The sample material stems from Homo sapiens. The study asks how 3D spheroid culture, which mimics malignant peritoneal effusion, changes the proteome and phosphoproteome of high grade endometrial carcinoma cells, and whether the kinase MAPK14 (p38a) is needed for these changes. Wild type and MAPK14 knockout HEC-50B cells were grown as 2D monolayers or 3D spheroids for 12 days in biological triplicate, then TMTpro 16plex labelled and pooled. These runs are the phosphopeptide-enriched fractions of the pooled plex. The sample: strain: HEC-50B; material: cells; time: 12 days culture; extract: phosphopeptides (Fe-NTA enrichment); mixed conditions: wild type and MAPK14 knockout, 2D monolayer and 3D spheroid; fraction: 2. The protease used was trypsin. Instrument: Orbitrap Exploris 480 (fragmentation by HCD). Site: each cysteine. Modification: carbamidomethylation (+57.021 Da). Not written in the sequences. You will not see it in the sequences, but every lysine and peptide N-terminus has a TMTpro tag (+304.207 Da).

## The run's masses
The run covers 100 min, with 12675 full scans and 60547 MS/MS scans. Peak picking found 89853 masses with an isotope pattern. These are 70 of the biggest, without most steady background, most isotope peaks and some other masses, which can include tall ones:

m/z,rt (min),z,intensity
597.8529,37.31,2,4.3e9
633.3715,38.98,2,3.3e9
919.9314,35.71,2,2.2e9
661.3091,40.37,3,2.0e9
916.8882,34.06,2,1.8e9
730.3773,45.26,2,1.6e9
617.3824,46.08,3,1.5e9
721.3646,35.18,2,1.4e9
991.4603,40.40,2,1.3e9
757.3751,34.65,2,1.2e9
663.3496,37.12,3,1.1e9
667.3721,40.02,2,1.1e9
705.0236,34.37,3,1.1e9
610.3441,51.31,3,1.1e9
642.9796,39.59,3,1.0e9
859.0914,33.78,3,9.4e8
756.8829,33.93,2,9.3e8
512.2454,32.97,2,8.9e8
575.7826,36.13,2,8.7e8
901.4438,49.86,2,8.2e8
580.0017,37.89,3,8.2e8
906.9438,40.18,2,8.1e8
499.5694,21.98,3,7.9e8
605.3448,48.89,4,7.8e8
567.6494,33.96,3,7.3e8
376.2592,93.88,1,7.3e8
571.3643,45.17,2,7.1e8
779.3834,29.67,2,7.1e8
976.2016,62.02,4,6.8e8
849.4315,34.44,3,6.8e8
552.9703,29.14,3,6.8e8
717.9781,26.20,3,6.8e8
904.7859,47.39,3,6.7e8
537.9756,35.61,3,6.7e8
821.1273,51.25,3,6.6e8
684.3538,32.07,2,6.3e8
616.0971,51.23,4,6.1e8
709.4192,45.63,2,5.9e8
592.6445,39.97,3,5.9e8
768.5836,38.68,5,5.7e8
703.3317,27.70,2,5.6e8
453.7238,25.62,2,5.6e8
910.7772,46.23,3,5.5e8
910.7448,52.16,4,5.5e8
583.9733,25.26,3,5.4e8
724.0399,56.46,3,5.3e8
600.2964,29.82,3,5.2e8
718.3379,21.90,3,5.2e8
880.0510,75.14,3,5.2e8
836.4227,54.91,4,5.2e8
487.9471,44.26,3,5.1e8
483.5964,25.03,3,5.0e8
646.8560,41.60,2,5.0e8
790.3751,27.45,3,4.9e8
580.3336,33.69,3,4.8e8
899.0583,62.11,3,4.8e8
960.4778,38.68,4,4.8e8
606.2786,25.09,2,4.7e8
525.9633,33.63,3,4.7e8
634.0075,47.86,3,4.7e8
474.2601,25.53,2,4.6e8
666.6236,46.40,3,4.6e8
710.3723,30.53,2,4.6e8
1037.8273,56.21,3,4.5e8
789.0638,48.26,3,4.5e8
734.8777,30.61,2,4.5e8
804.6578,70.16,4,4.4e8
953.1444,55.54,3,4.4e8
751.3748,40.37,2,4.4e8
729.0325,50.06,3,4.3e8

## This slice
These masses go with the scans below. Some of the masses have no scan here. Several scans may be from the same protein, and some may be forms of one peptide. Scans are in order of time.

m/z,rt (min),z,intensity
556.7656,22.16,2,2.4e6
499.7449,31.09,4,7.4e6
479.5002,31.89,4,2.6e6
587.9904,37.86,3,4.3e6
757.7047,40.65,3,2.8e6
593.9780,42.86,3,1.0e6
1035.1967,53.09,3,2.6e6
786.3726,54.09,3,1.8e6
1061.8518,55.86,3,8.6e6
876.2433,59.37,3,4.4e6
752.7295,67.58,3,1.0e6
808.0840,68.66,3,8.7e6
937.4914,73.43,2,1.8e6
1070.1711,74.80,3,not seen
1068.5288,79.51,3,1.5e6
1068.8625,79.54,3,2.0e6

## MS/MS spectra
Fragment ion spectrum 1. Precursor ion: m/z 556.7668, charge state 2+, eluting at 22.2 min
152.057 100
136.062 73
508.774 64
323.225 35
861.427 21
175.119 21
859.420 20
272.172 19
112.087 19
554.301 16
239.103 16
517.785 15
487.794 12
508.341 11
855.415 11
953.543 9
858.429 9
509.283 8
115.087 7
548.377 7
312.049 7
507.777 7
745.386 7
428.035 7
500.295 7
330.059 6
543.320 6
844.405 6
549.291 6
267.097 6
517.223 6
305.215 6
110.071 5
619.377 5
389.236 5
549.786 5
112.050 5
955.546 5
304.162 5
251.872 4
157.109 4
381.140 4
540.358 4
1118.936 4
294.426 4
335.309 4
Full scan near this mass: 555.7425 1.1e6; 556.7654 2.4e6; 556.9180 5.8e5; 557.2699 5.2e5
Possible peptides: no peptide assigned

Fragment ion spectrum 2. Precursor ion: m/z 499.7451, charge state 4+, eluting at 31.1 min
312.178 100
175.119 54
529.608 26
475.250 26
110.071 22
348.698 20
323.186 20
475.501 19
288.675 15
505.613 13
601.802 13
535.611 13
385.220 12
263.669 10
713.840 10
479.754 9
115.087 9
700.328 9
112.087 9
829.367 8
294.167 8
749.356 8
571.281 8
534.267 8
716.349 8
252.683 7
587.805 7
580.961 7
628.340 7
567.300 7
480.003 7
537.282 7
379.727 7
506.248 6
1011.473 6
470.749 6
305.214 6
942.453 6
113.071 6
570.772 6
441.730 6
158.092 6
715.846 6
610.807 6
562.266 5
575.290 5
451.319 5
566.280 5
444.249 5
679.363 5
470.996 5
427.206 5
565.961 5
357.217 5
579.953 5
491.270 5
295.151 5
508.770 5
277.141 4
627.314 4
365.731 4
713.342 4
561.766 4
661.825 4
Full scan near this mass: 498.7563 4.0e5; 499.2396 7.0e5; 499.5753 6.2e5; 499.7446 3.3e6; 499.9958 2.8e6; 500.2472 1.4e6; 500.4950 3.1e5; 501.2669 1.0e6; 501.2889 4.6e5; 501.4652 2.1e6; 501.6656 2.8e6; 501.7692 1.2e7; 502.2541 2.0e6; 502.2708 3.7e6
Possible peptides:
* RDS(ph)LEEGELRDHR | very strong
From: Cyclin-dependent kinase 11B (CDK11B, P21127)
Fragment annotation: {"imm. H": 110.071, "imm. R-NH3": 112.087, "y1-NH3": 158.092, "y1": 175.119, "b2 2+": 288.675, "y2-H2O": 294.167, "y2-NH3": 295.151, "tag ion": 305.214, "y2": 312.178, "b3-H3PO4 2+": 323.186, "y5 2+": 348.698, "b4-H3PO4 2+": 379.727, "LRD internal": 385.220, "y3": 427.206, "y7 2+": 441.730, "b5-H3PO4 2+": 444.249, "parent-H3PO4 4+": 475.250, "parent-H3PO4 4+ isotope": 475.501, "y8 2+": 506.248, "b6-H3PO4 2+": 508.770, "b7-H3PO4 2+": 537.282, "y9-H2O 2+": 561.766, "b11 3+": 562.266, "y4-NH3": 566.280, "y9 2+": 570.772, "b8-H3PO4 2+": 601.802, "y10 2+": 627.314, "y11-H3PO4 2+": 661.825, "y5-NH3": 679.363}

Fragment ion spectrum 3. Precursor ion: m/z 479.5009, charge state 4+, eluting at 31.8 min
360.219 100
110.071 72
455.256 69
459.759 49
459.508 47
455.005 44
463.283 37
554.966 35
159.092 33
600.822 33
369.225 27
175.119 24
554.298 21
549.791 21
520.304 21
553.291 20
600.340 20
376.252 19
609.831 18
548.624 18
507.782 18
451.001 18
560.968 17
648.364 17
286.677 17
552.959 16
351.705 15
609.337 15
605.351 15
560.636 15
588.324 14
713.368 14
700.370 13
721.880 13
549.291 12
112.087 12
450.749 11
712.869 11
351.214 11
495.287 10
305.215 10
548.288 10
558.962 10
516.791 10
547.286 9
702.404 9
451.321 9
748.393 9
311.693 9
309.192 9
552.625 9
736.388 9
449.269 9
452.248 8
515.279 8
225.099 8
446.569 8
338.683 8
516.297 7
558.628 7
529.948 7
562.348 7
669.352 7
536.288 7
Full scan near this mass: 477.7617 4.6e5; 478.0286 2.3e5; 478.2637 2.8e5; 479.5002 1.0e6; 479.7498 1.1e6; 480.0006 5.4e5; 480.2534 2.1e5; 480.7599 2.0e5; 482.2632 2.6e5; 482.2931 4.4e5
Possible peptides:
* ASHWSRS(ph)PPRPPR | very strong
From: Cyclin-dependent kinase 11B (CDK11B, P21127) (or a close relative)
Fragment annotation: {"imm. H": 110.071, "imm. R-NH3": 112.087, "imm. W": 159.092, "y1": 175.119, "tag ion": 305.215, "y5 2+": 311.693, "y3-H2O": 351.214, "y6-NH3 2+": 351.705, "y6 2+": 360.219, "y3": 369.225, "b1": 376.252, "parent-H3PO4 4+": 455.005, "parent-H3PO4 4+ isotope": 455.256, "b2": 463.283, "b6 2+": 515.279, "y9-H3PO4 2+": 516.297, "b7-H3PO4 2+": 549.791, "b3": 600.340, "y5-NH3": 605.351, "y10-H3PO4 2+": 609.337, "y6-NH3": 702.404}

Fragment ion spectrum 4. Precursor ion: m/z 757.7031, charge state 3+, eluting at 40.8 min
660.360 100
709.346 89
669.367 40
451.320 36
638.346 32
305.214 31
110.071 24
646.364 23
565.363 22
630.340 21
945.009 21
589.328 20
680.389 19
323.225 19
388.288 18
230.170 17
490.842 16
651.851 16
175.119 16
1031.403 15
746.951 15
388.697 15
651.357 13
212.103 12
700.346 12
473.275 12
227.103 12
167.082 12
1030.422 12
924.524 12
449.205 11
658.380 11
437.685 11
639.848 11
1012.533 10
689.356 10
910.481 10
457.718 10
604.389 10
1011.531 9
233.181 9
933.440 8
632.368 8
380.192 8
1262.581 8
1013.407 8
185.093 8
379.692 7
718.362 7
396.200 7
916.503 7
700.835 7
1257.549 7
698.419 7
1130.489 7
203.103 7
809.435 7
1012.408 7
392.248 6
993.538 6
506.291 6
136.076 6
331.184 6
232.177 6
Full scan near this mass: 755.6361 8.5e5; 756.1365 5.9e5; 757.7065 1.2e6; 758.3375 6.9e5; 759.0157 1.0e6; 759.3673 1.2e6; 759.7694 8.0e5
Possible peptides:
* SNS(ph)NSSSVITTEDNK | moderate
* SNSNS(ph)SSVITTEDNK | very weak
Too few site-determining ions to place the modification firmly.
From: Filamin A-interacting protein 1-like (FILIP1L, Q4L180)
Fragment annotation, assuming the first: {"tag ion": 305.214, "b1": 392.248, "y1": 451.320, "b2": 506.291, "y2": 565.363, "y3": 680.389, "b4-H3PO4": 689.356, "y4": 809.435, "y5": 910.481, "y6": 1011.531, "y6 isotope": 1012.533, "b7-H2O": 1030.422, "b7-NH3": 1031.403}

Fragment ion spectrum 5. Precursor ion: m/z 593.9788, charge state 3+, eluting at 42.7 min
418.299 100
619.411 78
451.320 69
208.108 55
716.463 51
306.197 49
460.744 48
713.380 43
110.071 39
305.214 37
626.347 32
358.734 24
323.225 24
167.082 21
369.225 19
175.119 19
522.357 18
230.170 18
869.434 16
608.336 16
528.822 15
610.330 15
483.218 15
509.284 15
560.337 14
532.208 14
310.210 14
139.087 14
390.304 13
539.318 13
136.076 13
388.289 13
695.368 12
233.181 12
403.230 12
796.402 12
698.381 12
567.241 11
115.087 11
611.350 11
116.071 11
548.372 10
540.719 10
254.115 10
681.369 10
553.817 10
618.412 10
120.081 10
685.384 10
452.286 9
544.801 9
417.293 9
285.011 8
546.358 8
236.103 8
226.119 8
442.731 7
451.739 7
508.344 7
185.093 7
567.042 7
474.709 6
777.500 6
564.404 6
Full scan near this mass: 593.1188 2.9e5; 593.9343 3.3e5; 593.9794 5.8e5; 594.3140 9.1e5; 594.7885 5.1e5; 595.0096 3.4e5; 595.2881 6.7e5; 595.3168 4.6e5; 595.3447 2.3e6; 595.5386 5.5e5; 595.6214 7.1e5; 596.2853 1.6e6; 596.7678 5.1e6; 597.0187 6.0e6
Possible peptides:
* FSSSSS(ph)PPPAK | strong
* FSSSS(ph)SPPPAK | very weak
Too few site-determining ions to place the modification firmly.
From: C-Jun-amino-terminal kinase-interacting protein 3 (MAPK8IP3, Q9UPT6)
Fragment annotation, assuming the first: {"imm. F": 120.081, "tag ion": 305.214, "y3 2+": 310.210, "y4 2+": 358.734, "y1": 451.320, "b1": 452.286, "y2": 522.357, "b2": 539.318, "b3-H2O": 608.336, "y3": 619.411, "b3": 626.347, "a4": 685.384, "b4-H2O": 695.368, "b4": 713.380, "y4": 716.463, "b6-H3PO4": 869.434}

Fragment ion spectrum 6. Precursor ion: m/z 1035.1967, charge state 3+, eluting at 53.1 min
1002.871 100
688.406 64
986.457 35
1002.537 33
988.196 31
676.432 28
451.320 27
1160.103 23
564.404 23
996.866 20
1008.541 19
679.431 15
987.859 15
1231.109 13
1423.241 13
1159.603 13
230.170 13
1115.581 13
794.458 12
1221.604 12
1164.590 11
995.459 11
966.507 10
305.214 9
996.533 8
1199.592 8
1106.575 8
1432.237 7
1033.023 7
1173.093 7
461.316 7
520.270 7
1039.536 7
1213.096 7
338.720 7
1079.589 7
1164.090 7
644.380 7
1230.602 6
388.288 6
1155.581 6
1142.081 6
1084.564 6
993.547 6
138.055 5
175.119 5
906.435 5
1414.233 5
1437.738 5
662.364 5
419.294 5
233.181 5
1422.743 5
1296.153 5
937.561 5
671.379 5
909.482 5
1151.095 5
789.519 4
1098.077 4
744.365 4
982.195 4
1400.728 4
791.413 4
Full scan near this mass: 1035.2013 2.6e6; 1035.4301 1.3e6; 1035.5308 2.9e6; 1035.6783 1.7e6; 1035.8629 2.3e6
Possible peptides:
* RGTS(ph)PRPPEGGLGYSQLGDDDLK | strong
From: Cyclin-dependent kinase 11B (CDK11B, P21127) (or a close relative)
Fragment annotation: {"tag ion": 305.214, "y1": 451.320, "b1": 461.316, "b6 2+": 520.270, "y2": 564.404, "y3": 679.431, "b4-H3PO4": 688.406, "y4": 794.458, "y5": 909.482, "y6": 966.507, "parent-H3PO4 3+": 1002.537, "parent-H3PO4 3+ isotope": 1002.871, "y17 2+": 1033.023, "b6": 1039.536, "y7": 1079.589, "b19-H3PO4 2+": 1106.575, "y19-NH3 2+": 1151.095, "y19 2+": 1159.603, "y19 2+ isotope": 1160.103, "b20-H3PO4 2+": 1164.090, "b20-H3PO4 2+ isotope": 1164.590, "b21-H3PO4 2+": 1221.604}

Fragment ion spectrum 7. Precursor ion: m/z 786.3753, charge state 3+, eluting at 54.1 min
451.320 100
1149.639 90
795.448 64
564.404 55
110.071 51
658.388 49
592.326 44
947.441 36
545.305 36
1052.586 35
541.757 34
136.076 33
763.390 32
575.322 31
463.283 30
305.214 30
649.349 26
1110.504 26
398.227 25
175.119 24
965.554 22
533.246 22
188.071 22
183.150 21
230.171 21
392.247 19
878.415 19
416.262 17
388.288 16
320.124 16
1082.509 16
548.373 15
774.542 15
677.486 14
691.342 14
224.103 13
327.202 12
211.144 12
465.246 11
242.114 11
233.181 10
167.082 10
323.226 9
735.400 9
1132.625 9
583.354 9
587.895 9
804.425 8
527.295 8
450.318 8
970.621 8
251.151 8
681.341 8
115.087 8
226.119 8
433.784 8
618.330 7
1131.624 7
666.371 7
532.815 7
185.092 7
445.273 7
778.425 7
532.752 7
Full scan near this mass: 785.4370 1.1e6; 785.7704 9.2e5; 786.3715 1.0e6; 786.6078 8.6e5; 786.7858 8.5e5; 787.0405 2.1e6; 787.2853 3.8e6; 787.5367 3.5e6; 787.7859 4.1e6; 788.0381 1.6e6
Possible peptides:
* SAEGNDS(ph)YPSGIHLELQR | very strong
From: Sulfate transporter (SLC26A2, P50443)
Fragment annotation: {"imm. H": 110.071, "imm. Y": 136.076, "PS-H2O internal": 167.082, "y1": 175.119, "PS internal": 185.092, "PSG-H2O internal": 224.103, "PSG internal": 242.114, "IH internal": 251.151, "tag ion": 305.214, "b1": 392.247, "y6 2+": 398.227, "y3": 416.262, "b2-H2O": 445.273, "b2": 463.283, "y4-H2O": 527.295, "y4": 545.305, "y10 2+": 575.322, "b3": 592.326, "b4": 649.349, "y5": 658.388, "a5": 735.400, "b5": 763.390, "y6-NH3": 778.425, "y6": 795.448, "b6": 878.415, "b7-H3PO4": 947.441, "y8": 965.554, "y9": 1052.586, "b8-H3PO4": 1110.504, "y10-H2O": 1131.624, "y10-H2O isotope": 1132.625, "y10": 1149.639}

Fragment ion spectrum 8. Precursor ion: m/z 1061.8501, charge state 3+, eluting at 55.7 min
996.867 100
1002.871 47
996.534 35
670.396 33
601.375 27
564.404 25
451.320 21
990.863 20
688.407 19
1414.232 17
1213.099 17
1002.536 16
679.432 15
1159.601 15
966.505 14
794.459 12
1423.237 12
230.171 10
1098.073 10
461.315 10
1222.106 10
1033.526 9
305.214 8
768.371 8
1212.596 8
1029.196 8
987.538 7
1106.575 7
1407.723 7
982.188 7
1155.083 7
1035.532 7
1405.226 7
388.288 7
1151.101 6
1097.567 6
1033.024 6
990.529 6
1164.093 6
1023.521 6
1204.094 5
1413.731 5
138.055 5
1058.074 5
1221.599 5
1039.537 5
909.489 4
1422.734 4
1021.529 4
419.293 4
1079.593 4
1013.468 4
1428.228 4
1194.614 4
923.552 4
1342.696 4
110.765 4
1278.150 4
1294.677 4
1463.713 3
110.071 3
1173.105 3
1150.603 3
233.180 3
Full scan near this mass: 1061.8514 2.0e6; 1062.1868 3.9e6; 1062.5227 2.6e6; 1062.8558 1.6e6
Against scan 6, this peptide measures about 79.96 Da heavier. The peaks in common include that scan's y2, y3, y4, y5, y6, y7, y17 2+ and y19 2+.
Possible peptides:
* RGT(ph)S(ph)PRPPEGGLGYSQLGDDDLK | weak
* RGTS(ph)PRPPEGGLGYS(ph)QLGDDDLK | very weak
* RGTS(ph)PRPPEGGLGY(ph)SQLGDDDLK | very weak
Too few site-determining ions to place the modification firmly.
From: Cyclin-dependent kinase 11B (CDK11B, P21127) (or a close relative)
Fragment annotation, assuming the first: {"tag ion": 305.214, "y1": 451.320, "b1": 461.315, "y2": 564.404, "b3-H3PO4": 601.375, "y3": 679.432, "b4-H3PO4": 768.371, "y4": 794.459, "y5": 909.489, "y6": 966.505, "b6-H3PO4": 1021.529, "parent-H3PO4 3+": 1029.196, "y17 2+": 1033.024, "y17 2+ isotope": 1033.526, "y7": 1079.593, "y19-H2O 2+": 1150.603, "y19-H2O 2+ isotope": 1151.101, "y19 2+": 1159.601, "y9": 1294.677}

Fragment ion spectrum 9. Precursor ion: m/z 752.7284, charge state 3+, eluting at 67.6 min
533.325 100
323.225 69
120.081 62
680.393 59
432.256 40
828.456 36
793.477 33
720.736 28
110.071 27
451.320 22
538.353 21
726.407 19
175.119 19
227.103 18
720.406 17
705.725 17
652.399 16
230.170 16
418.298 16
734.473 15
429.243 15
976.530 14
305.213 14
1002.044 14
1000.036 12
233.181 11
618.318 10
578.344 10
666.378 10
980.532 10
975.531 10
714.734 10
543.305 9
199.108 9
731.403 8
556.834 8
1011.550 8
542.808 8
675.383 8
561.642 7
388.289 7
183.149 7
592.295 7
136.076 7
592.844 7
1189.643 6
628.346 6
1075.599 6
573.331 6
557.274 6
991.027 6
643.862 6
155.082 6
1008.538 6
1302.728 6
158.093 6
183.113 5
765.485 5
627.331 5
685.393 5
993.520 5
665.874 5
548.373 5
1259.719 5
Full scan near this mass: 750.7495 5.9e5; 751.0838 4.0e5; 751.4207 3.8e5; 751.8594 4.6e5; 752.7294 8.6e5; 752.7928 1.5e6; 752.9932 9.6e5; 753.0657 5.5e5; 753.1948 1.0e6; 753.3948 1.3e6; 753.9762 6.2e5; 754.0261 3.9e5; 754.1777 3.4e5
Possible peptides:
* ERPTS(ph)LNVFPLADGTVR | moderate
* ERPT(ph)SLNVFPLADGTVR | very weak
Too few site-determining ions to place the modification firmly.
From: C-Jun-amino-terminal kinase-interacting protein 3 (MAPK8IP3, Q9UPT6)
Fragment annotation, assuming the first: {"imm. F": 120.081, "y1-NH3": 158.093, "y1": 175.119, "tag ion": 305.213, "b5-H3PO4 2+": 429.243, "y4": 432.256, "b7-H3PO4 2+": 542.808, "b7-H3PO4 2+ isotope": 543.305, "b2-NH3": 573.331, "y6": 618.318, "b9-H3PO4 2+": 665.874, "y7": 731.403, "y8": 828.456, "y9": 975.531}

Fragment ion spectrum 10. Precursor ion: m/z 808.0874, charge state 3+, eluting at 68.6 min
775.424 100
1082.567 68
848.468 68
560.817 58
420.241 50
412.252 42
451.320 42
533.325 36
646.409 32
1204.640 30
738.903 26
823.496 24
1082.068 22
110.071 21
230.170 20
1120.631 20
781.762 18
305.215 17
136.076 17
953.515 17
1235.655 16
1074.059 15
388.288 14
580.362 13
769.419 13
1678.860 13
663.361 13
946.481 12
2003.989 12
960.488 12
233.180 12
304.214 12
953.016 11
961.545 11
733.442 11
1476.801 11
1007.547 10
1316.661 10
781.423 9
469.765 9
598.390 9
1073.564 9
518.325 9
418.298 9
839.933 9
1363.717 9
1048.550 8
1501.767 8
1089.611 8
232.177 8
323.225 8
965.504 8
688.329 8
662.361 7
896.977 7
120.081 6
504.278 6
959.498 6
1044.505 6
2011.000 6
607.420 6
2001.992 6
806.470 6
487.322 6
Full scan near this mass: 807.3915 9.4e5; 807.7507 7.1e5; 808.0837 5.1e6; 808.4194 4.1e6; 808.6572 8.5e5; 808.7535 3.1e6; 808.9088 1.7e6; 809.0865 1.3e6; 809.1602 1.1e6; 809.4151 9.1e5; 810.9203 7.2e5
Possible peptides:
* DLLSDLQDIS(ph)DSERK | very strong
From: Cyclin-dependent kinase 11B (CDK11B, P21127) (or a close relative)
Fragment annotation: {"y2 2+": 304.214, "tag ion": 305.215, "y4 2+": 412.252, "b1": 420.241, "y1": 451.320, "y5 2+": 469.765, "y6-H3PO4 2+": 504.278, "b2": 533.325, "y7-H3PO4 2+": 560.817, "y2": 607.420, "b3": 646.409, "b4": 733.442, "y10-H3PO4 2+": 738.903, "parent-H3PO4 3+": 775.424, "y4-NH3": 806.470, "y4": 823.496, "y12-H3PO4 2+": 839.933, "b5": 848.468, "y14-H3PO4 2+": 953.016, "y14-H3PO4 2+ isotope": 953.515, "b6": 961.545, "y6-H3PO4": 1007.547, "b7": 1089.611, "y7-H3PO4": 1120.631, "b8": 1204.640, "y8-H3PO4": 1235.655, "y9-H3PO4": 1363.717, "y10-H3PO4": 1476.801, "b11-H3PO4": 1501.767, "y12-H3PO4": 1678.860}

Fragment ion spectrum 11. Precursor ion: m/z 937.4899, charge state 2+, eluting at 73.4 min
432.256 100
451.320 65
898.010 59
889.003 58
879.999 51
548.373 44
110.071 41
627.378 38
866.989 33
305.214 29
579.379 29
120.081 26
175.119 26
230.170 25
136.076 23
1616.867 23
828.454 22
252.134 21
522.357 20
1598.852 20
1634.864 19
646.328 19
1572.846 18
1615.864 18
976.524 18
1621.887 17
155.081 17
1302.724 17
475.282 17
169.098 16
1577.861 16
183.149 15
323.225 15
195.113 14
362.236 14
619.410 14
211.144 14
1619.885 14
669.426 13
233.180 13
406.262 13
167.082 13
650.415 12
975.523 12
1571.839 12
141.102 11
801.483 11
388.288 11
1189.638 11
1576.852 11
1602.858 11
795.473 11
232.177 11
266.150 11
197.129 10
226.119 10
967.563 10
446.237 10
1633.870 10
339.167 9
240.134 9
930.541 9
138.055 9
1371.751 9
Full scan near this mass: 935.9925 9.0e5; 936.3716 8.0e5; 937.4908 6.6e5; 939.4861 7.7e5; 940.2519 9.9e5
Possible peptides:
* TS(ph)LNVFPLADGTVR | strong
From: C-Jun-amino-terminal kinase-interacting protein 3 (MAPK8IP3, Q9UPT6)
Fragment annotation: {"imm. F": 120.081, "y1": 175.119, "tag ion": 305.214, "b1": 406.262, "y4": 432.256, "b2-H3PO4": 475.282, "b5-H3PO4": 801.483, "y8": 828.454, "y9": 975.523}

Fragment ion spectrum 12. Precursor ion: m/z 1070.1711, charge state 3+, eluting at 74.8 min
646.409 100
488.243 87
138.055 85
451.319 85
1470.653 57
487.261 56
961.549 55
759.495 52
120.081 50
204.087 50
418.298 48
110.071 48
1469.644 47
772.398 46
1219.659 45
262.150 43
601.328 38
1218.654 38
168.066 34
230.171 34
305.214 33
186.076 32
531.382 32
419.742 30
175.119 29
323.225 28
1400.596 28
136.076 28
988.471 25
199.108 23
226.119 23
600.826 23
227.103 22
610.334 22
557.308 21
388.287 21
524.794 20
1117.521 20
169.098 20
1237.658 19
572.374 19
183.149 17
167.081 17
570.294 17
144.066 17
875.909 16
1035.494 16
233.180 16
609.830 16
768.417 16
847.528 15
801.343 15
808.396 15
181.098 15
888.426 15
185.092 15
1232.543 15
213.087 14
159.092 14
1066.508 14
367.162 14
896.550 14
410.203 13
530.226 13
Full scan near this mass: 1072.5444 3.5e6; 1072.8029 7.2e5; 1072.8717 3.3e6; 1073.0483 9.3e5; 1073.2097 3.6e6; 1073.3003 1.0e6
Possible peptides:
* LLDLSDSTS(ph)VASFPSADETDGNLPESR at M+1 | very weak
* LLDLSDS(ph)TSVASFPSADETDGNLPESR at M+1 | very weak
* LLDLSDST(ph)SVASFPSADETDGNLPESR at M+1 | very weak
* LLDLSDSTSVASFPS(ph)ADETDGNLPESR at M+1 | very weak
Too few site-determining ions to place the modification firmly.
From: Rho-associated protein kinase 1 (ROCK1, Q13464)
Fragment annotation, assuming the first: {"imm. F": 120.081, "y1": 175.119, "y2": 262.150, "tag ion": 305.214, "b1": 418.298, "y4": 488.243, "b2": 531.382, "y5": 601.328, "b3": 646.409, "b4": 759.495, "y7": 772.398, "b6": 961.549, "y9": 988.471, "y10": 1117.521, "b9-H3PO4": 1218.654, "b9-H3PO4 isotope": 1219.659, "y11": 1232.543, "y14-H2O": 1469.644, "y14-NH3": 1470.653}

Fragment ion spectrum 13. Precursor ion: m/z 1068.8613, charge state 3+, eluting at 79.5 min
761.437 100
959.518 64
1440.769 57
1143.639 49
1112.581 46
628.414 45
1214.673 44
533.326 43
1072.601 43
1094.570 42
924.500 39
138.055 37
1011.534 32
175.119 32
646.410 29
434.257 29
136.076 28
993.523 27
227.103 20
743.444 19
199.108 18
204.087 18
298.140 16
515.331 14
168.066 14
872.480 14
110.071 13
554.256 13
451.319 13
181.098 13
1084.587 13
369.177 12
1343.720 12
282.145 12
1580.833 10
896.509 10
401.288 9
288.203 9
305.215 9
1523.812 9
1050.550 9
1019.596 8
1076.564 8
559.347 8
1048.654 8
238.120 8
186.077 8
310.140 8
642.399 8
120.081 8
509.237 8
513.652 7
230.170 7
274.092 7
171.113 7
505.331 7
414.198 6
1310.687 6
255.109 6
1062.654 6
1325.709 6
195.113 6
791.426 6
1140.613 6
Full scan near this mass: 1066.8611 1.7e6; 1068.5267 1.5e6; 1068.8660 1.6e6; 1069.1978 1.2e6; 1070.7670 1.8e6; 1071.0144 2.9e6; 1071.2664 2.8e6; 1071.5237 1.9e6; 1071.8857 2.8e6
Possible peptides:
* EVLDYSTPTTNGT(ph)PEAALSEDINLIR at M+1 | moderate
* EVLDYSTPTTN(deam)GT(ph)PEAALSEDINLIR | very weak
The 1 Da shift has two readings: isotope or deamidation.
From: Signal recognition particle receptor subunit alpha (SRPRA, P08240)
Fragment annotation, assuming the first: {"imm. Y": 136.076, "TP-CO internal": 171.113, "y1": 175.119, "TP-H2O internal": 181.098, "TP internal": 199.108, "PE internal": 227.103, "y2": 288.203, "PEA internal": 298.140, "tag ion": 305.215, "PEAA internal": 369.177, "y3": 401.288, "PTTN internal": 414.198, "b1": 434.257, "a2": 505.331, "y4": 515.331, "b2": 533.326, "y5": 628.414, "b3": 646.410, "y6": 743.444, "b4": 761.437, "y7": 872.480, "a5": 896.509, "b5": 924.500, "y8": 959.518, "b6-H2O": 993.523, "b6": 1011.534, "y9": 1072.601, "a7": 1084.587, "b7-H2O": 1094.570, "b7": 1112.581, "y10": 1143.639, "y11": 1214.673, "b9": 1310.687, "y12-H2O": 1325.709, "y12": 1343.720, "y13": 1440.769, "y14-H3PO4": 1523.812, "y15-H3PO4": 1580.833}

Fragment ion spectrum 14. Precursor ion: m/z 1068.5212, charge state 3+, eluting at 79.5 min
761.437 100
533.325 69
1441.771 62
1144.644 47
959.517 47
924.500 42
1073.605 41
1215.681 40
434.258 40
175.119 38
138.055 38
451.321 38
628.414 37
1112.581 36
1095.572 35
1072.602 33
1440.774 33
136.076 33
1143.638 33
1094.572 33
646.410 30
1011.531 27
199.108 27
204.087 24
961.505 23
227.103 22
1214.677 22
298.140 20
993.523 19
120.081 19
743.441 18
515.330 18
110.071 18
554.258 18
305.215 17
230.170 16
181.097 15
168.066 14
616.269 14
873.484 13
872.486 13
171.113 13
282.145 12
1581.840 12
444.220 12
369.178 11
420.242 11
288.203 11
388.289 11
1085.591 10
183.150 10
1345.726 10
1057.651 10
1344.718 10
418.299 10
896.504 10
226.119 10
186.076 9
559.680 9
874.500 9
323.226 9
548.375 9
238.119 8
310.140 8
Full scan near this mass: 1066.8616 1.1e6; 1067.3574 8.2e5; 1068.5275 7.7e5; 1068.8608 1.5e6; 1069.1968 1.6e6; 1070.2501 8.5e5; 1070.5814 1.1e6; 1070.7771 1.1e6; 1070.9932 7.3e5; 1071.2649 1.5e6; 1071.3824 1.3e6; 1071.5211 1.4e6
Possible peptides:
* EVLDYSTPTTNGT(ph)PEAALSEDINLIR | weak
* EVLDYSTPTT(ph)NGTPEAALSEDINLIR | very weak
* EVLDYSTPT(ph)TNGTPEAALSEDINLIR | very weak
Too few site-determining ions to place the modification firmly.
From: Signal recognition particle receptor subunit alpha (SRPRA, P08240)
Fragment annotation, assuming the first: {"imm. Y": 136.076, "TP-CO internal": 171.113, "y1": 175.119, "TP-H2O internal": 181.097, "TP internal": 199.108, "PE internal": 227.103, "y2": 288.203, "PEA internal": 298.140, "tag ion": 305.215, "PEAA internal": 369.178, "b1": 434.258, "y4": 515.330, "b2": 533.325, "y5": 628.414, "b3": 646.410, "y6": 743.441, "b4": 761.437, "y7": 872.486, "y7 isotope": 873.484, "a5": 896.504, "b5": 924.500, "y8": 959.517, "b6-H2O": 993.523, "b6": 1011.531, "y9": 1072.602, "y9 isotope": 1073.605, "b7-H2O": 1094.572, "b7-H2O isotope": 1095.572, "b7": 1112.581, "y10": 1143.638, "y11": 1214.677, "y13": 1440.774}

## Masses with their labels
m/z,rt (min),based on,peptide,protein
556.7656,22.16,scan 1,unknown,-
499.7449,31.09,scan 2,RDS(ph)LEEGELRDHR,CDK11B
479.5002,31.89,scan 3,ASHWSRS(ph)PPRPPR,CDK11B (or a close relative)
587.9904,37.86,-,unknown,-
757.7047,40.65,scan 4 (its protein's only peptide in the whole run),SNS(ph)NSSSVITTEDNK (site uncertain),FILIP1L (rests on one peptide)
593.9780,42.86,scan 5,FSSSSS(ph)PPPAK (site uncertain),MAPK8IP3
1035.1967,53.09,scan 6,RGTS(ph)PRPPEGGLGYSQLGDDDLK,CDK11B (or a close relative)
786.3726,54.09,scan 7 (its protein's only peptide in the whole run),SAEGNDS(ph)YPSGIHLELQR,SLC26A2 (rests on one peptide)
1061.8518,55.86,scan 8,RGT(ph)S(ph)PRPPEGGLGYSQLGDDDLK (site uncertain),CDK11B (or a close relative)
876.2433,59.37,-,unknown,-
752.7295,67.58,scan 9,ERPTS(ph)LNVFPLADGTVR (site uncertain),MAPK8IP3
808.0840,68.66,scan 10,DLLSDLQDIS(ph)DSERK,CDK11B (or a close relative)
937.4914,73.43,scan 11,TS(ph)LNVFPLADGTVR,MAPK8IP3
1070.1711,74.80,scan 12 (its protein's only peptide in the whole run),LLDLSDSTS(ph)VASFPSADETDGNLPESR at M+1 (site uncertain),ROCK1 (rests on one peptide)
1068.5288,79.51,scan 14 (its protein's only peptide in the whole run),EVLDYSTPTTNGT(ph)PEAALSEDINLIR (site uncertain),SRPRA (rests on one peptide)
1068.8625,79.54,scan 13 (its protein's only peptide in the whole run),EVLDYSTPTTNGT(ph)PEAALSEDINLIR at M+1 (uncertain),SRPRA (rests on one peptide)

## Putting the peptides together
- Scans 2, 3, 6, 8 and 10: 4 peptides of Cyclin-dependent kinase 11B (CDK11B, P21127). These scans cover residues 45-57, 228-240, 274-288 and 749-771 of its 795 residues. 3 of the peptides could also come from a close relative.
- Scans 5, 9 and 11: 3 peptides of C-Jun-amino-terminal kinase-interacting protein 3 (MAPK8IP3, Q9UPT6). These scans cover residues 203-219 and 580-590 of its 1336 residues.